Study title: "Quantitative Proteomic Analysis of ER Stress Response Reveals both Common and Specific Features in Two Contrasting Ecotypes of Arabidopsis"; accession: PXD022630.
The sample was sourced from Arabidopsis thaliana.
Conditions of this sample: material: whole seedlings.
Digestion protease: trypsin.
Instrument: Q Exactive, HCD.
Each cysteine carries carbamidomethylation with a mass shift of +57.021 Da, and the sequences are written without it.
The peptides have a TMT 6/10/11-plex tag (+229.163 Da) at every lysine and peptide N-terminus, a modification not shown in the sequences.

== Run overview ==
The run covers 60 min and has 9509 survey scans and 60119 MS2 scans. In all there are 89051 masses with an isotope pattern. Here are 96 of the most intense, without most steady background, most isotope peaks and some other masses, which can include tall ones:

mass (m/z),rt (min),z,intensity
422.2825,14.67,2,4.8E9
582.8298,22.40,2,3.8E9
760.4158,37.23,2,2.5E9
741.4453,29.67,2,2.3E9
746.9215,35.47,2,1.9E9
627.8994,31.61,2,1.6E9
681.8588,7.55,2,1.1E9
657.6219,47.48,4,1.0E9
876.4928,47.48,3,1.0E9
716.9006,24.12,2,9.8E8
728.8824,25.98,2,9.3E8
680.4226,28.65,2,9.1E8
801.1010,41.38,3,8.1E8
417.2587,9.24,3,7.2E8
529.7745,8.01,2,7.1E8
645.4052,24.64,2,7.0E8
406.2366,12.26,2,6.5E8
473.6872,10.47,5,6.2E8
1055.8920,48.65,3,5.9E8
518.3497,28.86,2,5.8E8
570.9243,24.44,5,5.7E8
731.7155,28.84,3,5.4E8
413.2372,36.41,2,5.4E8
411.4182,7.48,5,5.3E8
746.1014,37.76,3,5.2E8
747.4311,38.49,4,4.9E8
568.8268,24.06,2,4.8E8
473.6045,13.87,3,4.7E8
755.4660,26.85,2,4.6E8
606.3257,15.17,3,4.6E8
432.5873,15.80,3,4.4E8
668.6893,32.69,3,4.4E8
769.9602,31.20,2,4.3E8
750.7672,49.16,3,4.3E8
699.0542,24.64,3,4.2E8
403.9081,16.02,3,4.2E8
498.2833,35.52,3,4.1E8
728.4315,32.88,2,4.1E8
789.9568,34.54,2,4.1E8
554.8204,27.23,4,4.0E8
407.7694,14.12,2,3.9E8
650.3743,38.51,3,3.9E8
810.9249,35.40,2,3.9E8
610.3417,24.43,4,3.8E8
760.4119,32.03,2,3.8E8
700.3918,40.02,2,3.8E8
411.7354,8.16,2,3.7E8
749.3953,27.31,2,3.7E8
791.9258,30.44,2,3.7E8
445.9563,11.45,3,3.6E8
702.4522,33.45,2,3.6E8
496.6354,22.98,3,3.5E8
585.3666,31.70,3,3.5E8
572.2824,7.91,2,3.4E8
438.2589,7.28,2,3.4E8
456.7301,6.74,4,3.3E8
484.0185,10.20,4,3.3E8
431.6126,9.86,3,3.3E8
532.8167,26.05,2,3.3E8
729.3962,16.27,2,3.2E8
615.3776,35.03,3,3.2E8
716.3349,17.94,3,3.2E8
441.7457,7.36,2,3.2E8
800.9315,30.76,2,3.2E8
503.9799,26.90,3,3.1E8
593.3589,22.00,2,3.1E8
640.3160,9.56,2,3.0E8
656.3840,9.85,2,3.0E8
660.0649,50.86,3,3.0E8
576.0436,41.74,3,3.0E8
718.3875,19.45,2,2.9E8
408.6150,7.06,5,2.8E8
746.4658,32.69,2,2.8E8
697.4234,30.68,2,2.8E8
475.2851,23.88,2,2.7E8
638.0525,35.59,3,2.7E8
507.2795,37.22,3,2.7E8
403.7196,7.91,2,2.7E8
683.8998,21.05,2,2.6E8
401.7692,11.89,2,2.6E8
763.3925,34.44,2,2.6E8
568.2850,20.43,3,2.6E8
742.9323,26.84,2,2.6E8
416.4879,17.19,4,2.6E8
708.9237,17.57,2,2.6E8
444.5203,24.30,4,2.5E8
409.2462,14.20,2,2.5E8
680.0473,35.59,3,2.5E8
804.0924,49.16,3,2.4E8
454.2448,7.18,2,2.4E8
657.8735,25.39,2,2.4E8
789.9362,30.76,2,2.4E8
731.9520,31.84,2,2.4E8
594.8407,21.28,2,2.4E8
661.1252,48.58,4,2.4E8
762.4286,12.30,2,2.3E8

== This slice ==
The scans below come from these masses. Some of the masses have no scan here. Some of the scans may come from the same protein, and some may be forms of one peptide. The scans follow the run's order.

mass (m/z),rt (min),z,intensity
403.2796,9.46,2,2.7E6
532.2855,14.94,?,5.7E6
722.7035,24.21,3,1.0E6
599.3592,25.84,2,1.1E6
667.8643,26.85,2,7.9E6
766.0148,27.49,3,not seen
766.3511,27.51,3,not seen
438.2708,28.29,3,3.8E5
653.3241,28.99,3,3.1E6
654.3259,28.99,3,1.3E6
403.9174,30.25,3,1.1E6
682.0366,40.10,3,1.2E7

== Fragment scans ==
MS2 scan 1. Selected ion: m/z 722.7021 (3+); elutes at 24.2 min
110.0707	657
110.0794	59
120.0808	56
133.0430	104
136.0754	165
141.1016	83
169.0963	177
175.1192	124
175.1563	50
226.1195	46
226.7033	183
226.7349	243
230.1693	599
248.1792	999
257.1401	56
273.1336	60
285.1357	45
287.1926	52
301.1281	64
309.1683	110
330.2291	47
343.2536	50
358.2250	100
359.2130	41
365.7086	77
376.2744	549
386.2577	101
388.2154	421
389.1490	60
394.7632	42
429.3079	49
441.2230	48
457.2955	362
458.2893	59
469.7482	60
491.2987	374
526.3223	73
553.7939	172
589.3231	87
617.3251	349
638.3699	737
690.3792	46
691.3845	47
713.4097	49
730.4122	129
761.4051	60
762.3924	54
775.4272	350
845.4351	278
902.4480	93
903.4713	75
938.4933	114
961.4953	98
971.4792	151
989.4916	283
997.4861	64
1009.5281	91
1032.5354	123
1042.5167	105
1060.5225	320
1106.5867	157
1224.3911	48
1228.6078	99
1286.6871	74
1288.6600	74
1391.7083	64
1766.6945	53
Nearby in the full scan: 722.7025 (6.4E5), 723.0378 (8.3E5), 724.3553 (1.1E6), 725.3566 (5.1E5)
Annotated peaks:
y1 376.27
y2 491.30
y3 638.37
y4 775.43
y4^2+ 388.22
y5 938.49
y5^2+ 469.75
y6 1009.53
y7 1106.59
y7^2+ 553.79
y8^2+ 589.32
b1 287.19
b2 358.23
b3 457.30
b4 617.33
b5 730.41
b6 845.44
b7 902.45
b8 989.49
b9 1060.52
b11 1228.61
b8-H2O 971.48
b9-H2O 1042.52
a2 330.23
a3 429.31
a8 961.50
a9 1032.54
int AP-CO 141.10
int AP 169.10
int HF-CO 257.14
int YH-CO 273.13
int HF 285.14
int YH 301.13
int CLD 389.15
Imm-H 110.07
Imm-F 120.08
Imm-C(cam) 133.04
Imm-Y 136.08
cleaved tag 230.17
Proposed peptide: GAVCLDGSAPAYHFDK, secure
Source protein: Pectin acetylesterase 11 (PAE11, Q9FH82) (or a close relative)

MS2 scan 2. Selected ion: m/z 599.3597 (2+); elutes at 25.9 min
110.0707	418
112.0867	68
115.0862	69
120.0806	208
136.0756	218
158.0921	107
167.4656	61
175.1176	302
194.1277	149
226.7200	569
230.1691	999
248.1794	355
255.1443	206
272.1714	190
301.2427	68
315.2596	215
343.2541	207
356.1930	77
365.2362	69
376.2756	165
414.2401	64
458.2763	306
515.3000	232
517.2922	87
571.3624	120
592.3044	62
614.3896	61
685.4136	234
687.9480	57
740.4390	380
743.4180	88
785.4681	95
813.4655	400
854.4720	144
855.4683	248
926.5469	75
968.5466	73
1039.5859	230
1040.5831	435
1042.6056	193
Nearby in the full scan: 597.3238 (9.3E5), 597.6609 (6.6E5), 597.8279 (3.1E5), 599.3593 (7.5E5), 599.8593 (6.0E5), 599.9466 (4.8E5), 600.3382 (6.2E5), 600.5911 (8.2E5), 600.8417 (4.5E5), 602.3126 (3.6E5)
Annotated peaks:
y1 175.12
y2 272.17
y6 740.44
y7 855.47
b1 343.25
b2 458.28
b3 571.36
b4 685.41
b5 813.47
b6 926.55
y1-NH3 158.09
y2-NH3 255.14
a1 315.26
a5 785.47
int LNQ 356.19
Imm-R-NH3 112.09
cleaved tag 230.17
Proposed peptide: IDLNQIPR, secure
Source protein: Protein transport protein SEC24 B (SEC24B, Q9M291)

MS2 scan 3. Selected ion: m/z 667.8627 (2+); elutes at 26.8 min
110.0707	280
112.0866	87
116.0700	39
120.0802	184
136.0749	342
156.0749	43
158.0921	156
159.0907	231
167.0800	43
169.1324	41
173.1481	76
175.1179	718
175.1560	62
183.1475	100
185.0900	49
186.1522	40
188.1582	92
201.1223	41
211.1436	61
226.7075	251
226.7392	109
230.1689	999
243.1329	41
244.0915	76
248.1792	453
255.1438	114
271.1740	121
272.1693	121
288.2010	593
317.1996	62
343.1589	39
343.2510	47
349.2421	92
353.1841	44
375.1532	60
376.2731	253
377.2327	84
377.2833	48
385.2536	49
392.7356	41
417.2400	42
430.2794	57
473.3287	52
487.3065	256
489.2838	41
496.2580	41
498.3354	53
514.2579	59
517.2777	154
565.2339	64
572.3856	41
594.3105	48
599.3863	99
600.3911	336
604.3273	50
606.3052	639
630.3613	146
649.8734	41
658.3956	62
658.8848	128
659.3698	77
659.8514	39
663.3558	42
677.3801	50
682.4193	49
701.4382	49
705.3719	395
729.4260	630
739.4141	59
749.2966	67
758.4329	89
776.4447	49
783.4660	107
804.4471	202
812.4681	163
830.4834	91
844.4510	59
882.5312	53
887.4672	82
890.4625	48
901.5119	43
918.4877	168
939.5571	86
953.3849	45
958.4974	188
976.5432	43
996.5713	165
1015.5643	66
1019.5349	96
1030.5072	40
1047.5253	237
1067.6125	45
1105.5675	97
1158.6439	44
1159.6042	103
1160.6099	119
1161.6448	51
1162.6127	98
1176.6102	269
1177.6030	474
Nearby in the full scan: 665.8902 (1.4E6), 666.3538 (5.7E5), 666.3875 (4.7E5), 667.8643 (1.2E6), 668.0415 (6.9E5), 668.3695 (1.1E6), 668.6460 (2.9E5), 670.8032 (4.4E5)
Annotated peaks:
y1 175.12
y2 288.20
y3 417.24
y5 630.36
y6 729.43
y7 844.45
y8 958.50
b1 377.23
b3 606.31
b4 705.37
b5 804.45
b6 918.49
b7 1047.53
b8 1160.61
y1-NH3 158.09
y2-NH3 271.17
y4-NH3 514.26
b7-NH3 1030.51
a1 349.24
a4 677.38
a5 776.44
a7 1019.53
int VNE 343.16
Imm-R-NH3 112.09
Imm-F 120.08
cleaved tag 230.17
Proposed peptide: FNDVVNEIR, secure
Source protein: Protein transport protein SEC24 B (SEC24B, Q9M291)

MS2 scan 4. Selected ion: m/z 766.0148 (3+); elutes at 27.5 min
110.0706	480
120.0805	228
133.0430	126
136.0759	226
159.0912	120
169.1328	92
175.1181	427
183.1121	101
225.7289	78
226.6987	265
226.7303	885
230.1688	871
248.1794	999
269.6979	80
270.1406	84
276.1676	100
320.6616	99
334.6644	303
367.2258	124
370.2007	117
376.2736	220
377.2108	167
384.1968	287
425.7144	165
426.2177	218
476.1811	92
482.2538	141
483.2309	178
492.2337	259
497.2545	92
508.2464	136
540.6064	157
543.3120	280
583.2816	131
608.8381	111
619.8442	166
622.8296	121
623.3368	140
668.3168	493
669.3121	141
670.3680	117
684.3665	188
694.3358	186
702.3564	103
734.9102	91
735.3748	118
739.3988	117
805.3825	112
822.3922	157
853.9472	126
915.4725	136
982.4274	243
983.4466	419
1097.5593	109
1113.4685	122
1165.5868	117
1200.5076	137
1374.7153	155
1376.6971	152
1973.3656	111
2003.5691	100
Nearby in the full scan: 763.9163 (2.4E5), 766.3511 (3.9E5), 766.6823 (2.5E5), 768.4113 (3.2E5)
Annotated peaks:
y1 175.12
y2 276.17
y3 377.21
y4 508.25
y5 694.34
y6 822.39
y7 982.43
y8 1113.47
y9 1200.51
b1 367.23
b2 482.25
b3^2+ 270.14
b4 668.32
b4^2+ 334.66
b5^2+ 384.20
b7 983.45
b7^2+ 492.23
y6-NH3 805.38
b6-H2O^2+ 425.71
b7-H2O^2+ 483.23
b9-H2O 1165.59
b9-H2O^2+ 583.28
Imm-H 110.07
Imm-C(cam) 133.04
Imm-W 159.09
cleaved tag 230.17
b4 isotope 669.31
Proposed peptide: HDGEVTDLSMCQWMTTR, secure
Source protein: Enhancer of mRNA-decapping protein 4 (VCS, Q9LTT8) (or a close relative)

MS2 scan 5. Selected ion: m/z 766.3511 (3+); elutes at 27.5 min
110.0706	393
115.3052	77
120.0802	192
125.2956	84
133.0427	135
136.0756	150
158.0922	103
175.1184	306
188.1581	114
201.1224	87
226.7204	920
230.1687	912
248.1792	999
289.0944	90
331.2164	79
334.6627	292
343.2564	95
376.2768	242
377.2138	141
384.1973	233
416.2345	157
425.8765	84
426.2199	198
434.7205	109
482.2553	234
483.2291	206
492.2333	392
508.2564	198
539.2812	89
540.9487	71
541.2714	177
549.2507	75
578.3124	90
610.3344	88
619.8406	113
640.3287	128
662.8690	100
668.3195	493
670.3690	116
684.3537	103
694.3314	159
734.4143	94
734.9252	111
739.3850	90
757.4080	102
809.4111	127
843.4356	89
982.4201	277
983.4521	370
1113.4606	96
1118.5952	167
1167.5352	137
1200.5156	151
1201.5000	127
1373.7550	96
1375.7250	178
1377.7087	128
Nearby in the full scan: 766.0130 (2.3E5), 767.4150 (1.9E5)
Annotated peaks:
y1 175.12
y3 377.21
y4 508.26
y5 694.33
y7 982.42
y8 1113.46
b2 482.26
b3 539.28
b4 668.32
b4^2+ 334.66
b5^2+ 384.20
b6^2+ 434.72
b7 983.45
b7^2+ 492.23
y1-NH3 158.09
b7-H2O^2+ 483.23
a4 640.33
Imm-H 110.07
Imm-C(cam) 133.04
cleaved tag 230.17
Proposed peptide: HDGEVTDLSMCQWMTTR via the M+1 peak, secure
Source protein: Enhancer of mRNA-decapping protein 4 (VCS, Q9LTT8) (or a close relative)

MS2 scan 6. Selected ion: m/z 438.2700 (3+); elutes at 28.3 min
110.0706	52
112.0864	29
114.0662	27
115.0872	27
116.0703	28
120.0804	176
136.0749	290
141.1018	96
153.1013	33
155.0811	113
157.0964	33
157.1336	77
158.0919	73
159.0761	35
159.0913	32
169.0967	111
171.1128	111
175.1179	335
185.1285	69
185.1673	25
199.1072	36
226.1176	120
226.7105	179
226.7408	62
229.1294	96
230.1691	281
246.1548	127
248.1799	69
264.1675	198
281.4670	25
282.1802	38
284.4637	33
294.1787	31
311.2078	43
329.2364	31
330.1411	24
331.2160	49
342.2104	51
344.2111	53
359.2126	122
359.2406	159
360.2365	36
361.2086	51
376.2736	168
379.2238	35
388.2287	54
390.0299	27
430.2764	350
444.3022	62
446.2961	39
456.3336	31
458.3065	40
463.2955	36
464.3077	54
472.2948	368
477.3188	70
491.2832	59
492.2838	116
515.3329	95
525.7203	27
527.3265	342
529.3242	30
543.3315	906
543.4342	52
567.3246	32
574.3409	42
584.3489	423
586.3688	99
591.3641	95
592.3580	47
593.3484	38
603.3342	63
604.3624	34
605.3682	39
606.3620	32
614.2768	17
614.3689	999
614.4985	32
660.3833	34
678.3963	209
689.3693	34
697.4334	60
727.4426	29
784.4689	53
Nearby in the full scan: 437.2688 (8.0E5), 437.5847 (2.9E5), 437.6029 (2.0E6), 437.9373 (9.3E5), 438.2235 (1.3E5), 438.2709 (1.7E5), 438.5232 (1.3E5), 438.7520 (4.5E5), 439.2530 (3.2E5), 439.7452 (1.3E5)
Annotated peaks:
y1 175.12
y2 246.15
y3 359.24
y4 430.28
y5 527.33
y5^2+ 264.17
y6 584.35
y7 697.43
b1 359.21
b2 472.29
b3 543.33
b4 614.37
b6 784.47
y1-NH3 158.09
y2-NH3 229.13
y3-NH3 342.21
y6-NH3 567.32
a1 331.22
a2 444.30
a3 515.33
a4 586.37
int PA-CO 141.10
int GP 155.08
int LA-CO 157.13
int PA 169.10
int IG 171.11
int LA 185.13
int GPA 226.12
int PAL 282.18
Imm-R-NH3 112.09
cleaved tag 230.17
Proposed peptide: ELAAIGPALAR via the M+2 peak, secure
Source protein: Enhancer of mRNA-decapping protein 4 (VCS, Q9LTT8)

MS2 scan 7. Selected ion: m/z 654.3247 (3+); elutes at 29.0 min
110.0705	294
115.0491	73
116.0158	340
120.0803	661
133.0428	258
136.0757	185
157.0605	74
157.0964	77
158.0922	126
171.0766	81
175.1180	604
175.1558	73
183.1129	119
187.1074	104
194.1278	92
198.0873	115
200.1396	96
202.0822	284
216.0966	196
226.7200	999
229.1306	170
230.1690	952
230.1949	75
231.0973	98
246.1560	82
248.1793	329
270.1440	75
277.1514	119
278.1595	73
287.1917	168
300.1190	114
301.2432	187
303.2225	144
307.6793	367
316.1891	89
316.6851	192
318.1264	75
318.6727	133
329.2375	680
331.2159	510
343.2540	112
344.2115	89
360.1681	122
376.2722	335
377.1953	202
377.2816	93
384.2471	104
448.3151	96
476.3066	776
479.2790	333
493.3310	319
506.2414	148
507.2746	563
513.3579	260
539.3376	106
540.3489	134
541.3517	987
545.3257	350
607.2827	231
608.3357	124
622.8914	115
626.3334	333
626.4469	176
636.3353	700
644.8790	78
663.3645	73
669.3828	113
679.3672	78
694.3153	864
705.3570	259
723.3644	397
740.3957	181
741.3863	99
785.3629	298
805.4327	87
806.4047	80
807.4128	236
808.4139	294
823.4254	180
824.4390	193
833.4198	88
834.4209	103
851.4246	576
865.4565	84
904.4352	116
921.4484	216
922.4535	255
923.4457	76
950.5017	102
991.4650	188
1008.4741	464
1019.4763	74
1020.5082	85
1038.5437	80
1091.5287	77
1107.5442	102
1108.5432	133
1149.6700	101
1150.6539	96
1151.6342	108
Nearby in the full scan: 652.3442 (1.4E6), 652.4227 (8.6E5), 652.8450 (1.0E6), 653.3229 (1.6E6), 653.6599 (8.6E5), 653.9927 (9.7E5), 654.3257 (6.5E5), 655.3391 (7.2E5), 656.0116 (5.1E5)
Annotated peaks:
y1 175.12
y2 246.16
y3 377.20
y4 506.24
y5 607.28
y6 694.32
y8 921.45
y9 1008.47
y10 1107.54
b1 329.24
b2 476.31
b3 636.34
b4 723.36
b5 851.42
b6 950.50
y1-NH3 158.09
y2-NH3 229.13
y3-NH3 360.17
b4-H2O 705.36
b5-H2O 833.42
b7-NH3 1020.51
a1 301.24
a2 448.32
a3 608.34
a5 823.43
int STE-H2O 300.12
int STE 318.13
Imm-F 120.08
Imm-C(cam) 133.04
cleaved tag 230.17
a5 isotope 824.44
b5-H2O isotope 834.42
y8 isotope 922.45
y8 2nd isotope 923.45
y10 isotope 1108.54
Proposed peptide: VFCSQVSNLSTEMAR via the M+3 peak, secure
Source protein: Enhancer of mRNA-decapping protein 4 (VCS, Q9LTT8)

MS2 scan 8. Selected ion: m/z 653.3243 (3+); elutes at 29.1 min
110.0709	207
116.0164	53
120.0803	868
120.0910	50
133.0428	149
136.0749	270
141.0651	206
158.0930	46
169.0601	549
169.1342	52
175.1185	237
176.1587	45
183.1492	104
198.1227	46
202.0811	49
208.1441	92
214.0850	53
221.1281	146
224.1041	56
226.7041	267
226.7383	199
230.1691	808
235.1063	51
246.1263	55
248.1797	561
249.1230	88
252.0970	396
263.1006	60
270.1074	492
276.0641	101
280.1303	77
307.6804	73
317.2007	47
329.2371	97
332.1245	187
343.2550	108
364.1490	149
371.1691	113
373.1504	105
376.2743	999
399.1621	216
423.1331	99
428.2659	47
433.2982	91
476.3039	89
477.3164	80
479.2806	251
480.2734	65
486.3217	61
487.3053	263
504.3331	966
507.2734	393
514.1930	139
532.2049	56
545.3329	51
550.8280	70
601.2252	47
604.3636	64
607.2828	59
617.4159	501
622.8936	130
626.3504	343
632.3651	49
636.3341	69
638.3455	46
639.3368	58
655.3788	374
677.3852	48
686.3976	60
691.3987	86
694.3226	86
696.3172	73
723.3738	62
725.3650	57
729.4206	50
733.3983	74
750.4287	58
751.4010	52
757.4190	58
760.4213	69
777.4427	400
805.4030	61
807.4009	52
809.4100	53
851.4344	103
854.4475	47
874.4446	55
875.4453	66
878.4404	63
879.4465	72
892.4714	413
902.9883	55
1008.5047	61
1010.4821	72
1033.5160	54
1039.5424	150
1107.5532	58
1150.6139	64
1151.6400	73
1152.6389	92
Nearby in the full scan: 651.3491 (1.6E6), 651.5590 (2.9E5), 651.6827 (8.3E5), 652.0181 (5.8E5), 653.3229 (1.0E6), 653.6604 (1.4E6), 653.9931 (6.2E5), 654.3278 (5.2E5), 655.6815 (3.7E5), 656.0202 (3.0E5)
Annotated peaks:
y1 175.12
y5 607.28
y6 694.32
y7 807.40
y10 1107.55
b1 329.24
b2 476.30
b3 636.33
b4 723.37
b5 851.43
y1-NH3 158.09
Imm-F 120.08
Imm-C(cam) 133.04
cleaved tag 230.17
Proposed peptide: VFCSQVSNLSTEMAR, probable
Source protein: Enhancer of mRNA-decapping protein 4 (VCS, Q9LTT8)

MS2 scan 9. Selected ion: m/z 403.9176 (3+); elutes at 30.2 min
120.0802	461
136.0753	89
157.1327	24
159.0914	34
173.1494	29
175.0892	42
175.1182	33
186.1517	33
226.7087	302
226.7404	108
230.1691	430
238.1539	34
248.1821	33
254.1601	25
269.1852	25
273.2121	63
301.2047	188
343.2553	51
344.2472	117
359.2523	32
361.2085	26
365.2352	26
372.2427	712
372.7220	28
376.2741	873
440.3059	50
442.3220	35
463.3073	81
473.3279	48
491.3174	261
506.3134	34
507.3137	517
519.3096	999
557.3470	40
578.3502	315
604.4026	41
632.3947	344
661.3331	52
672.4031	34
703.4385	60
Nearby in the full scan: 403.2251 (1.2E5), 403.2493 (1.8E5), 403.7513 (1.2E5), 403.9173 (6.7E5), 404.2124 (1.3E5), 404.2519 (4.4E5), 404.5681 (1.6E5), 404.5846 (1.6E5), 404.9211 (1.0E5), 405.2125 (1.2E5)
Annotated peaks:
y1 376.27
y2 507.31
y2^2+ 254.16
y3 578.35
b1 301.20
b2 372.24
b3 519.31
b4 632.39
a1 273.21
a2 344.25
a3 491.32
a4 604.40
Imm-F 120.08
cleaved tag 230.17
Proposed peptide: AAFLAMK, secure
Source protein: Protein transport protein SEC24 B (SEC24B, Q9M291) (or a close relative)

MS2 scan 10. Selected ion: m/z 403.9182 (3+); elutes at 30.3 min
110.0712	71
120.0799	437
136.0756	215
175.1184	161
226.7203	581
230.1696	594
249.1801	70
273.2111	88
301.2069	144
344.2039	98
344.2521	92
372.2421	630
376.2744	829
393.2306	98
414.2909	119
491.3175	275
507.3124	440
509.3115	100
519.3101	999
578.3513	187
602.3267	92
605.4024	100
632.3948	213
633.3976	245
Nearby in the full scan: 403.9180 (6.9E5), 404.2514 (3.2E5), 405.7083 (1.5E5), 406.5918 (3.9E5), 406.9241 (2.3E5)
The same precursor as scan 9 and at about the same time. Recurring here: scan 9's b1, b2, b3, b4, y1, y2 and y3.
Annotated peaks:
y1 376.27
y2 507.31
y3 578.35
b1 301.21
b2 372.24
b3 519.31
b4 632.39
a1 273.21
a2 344.25
a3 491.32
Imm-F 120.08
cleaved tag 230.17
Proposed peptide: AAFLAMK, secure
Source protein: Protein transport protein SEC24 B (SEC24B, Q9M291) (or a close relative)

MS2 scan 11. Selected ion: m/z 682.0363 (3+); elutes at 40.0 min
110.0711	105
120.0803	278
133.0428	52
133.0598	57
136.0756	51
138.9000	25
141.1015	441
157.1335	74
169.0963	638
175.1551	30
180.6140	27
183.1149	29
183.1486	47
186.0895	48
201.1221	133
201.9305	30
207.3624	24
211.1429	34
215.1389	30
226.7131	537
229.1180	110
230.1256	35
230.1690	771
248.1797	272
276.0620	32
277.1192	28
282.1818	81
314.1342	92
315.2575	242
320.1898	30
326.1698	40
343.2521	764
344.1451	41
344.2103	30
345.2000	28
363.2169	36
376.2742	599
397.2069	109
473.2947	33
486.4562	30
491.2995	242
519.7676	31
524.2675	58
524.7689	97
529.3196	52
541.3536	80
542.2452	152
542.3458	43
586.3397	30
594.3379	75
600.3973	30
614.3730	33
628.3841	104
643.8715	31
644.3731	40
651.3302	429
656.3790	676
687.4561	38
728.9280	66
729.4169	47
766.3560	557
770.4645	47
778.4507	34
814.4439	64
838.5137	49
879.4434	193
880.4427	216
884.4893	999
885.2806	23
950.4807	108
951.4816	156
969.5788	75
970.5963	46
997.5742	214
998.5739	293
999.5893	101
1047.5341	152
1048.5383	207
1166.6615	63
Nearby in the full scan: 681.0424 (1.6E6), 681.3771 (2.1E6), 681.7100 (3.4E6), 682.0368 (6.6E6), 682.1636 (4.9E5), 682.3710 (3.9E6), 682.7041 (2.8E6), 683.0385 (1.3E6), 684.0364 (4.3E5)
Annotated peaks:
y1 376.27
y2 491.30
y3 651.33
y3^2+ 326.17
y4 766.36
y5 879.44
y6 950.48
y7 1047.53
y7^2+ 524.27
b1 343.25
b3 541.35
b4 656.38
b6 884.49
b7 997.57
y2-H2O 473.29
a1 315.26
a4 628.38
a7 969.58
int PA-CO 141.10
int PA 169.10
int LP-CO 183.15
int DI-CO 201.12
int LP 211.14
int DI 229.12
int DC 276.06
int LPA 282.18
int PTD 314.13
int DID 344.15
int DLPA 397.21
int PTDID 542.25
Imm-C(cam) 133.04
cleaved tag 230.17
int DI isotope 230.13
y5 isotope 880.44
a7 isotope 970.60
Proposed peptide: IPTDIDLPAIDCDK, secure
Source protein: Protein transport protein SEC24 B (SEC24B, Q9M291)

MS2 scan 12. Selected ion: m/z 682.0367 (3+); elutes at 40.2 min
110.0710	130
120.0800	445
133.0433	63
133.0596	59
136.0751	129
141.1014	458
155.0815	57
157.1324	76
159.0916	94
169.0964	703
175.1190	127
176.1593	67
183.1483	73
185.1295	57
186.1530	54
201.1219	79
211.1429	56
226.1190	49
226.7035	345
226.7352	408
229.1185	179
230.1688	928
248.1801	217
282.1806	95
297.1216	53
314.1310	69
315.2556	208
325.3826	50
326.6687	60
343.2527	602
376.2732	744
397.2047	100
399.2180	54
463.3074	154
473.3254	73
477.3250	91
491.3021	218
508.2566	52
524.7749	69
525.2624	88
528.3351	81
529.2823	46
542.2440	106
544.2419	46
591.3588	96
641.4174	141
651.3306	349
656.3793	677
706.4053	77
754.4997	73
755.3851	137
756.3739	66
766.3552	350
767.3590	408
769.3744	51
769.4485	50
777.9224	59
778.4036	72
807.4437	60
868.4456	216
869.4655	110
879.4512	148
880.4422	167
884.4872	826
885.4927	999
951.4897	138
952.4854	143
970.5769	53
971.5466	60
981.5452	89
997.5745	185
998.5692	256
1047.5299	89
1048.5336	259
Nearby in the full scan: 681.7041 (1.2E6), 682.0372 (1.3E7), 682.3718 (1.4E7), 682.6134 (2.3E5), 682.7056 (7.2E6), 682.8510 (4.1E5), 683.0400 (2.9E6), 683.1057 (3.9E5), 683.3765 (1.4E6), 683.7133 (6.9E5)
The same precursor as scan 11 and at about the same time. Recurring here: that scan's b6, b7, y1, y2, y3, y4, y5 and y7.
Annotated peaks:
y1 376.27
y2 491.30
y3 651.33
y4 766.36
y5 879.45
y7 1047.53
b1 343.25
b4 656.38
b6 884.49
b7 997.57
a1 315.26
int LPA 282.18
int PTD 314.13
int DLPA 397.20
int PTDID 542.24
Imm-C(cam) 133.04
cleaved tag 230.17
y5 isotope 880.44
Proposed peptide: IPTDIDLPAIDCDK, secure
Source protein: Protein transport protein SEC24 B (SEC24B, Q9M291)

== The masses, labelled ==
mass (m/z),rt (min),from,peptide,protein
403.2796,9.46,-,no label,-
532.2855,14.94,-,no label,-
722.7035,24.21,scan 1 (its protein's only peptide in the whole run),GAVCLDGSAPAYHFDK,PAE11 (or a close relative) (rests on one peptide)
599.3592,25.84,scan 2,IDLNQIPR,SEC24B
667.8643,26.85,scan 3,FNDVVNEIR,SEC24B
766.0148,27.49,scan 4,HDGEVTDLSMCQWMTTR,VCS (or a close relative)
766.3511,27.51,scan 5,HDGEVTDLSMCQWMTTR via the M+1 peak,VCS (or a close relative)
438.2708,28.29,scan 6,ELAAIGPALAR via the M+2 peak,VCS
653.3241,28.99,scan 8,VFCSQVSNLSTEMAR,VCS
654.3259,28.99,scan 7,VFCSQVSNLSTEMAR via the M+3 peak,VCS
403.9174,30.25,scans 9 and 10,AAFLAMK,SEC24B (or a close relative)
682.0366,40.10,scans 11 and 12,IPTDIDLPAIDCDK,SEC24B

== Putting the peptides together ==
- Scans 2, 3, 9, 10, 11 and 12: 4 peptides of Protein transport protein SEC24 B (SEC24B, Q9M291). These scans cover residues 334-341, 626-632, 776-789 and 1034-1042 of its 1096 residues. 1 of the peptides could also come from a close relative.
- Scans 4, 5, 6, 7 and 8: 3 peptides of Enhancer of mRNA-decapping protein 4 (VCS, Q9LTT8). These scans cover residues 355-371, 821-835 and 1022-1032 of its 1344 residues. 1 of the peptides could also come from a close relative.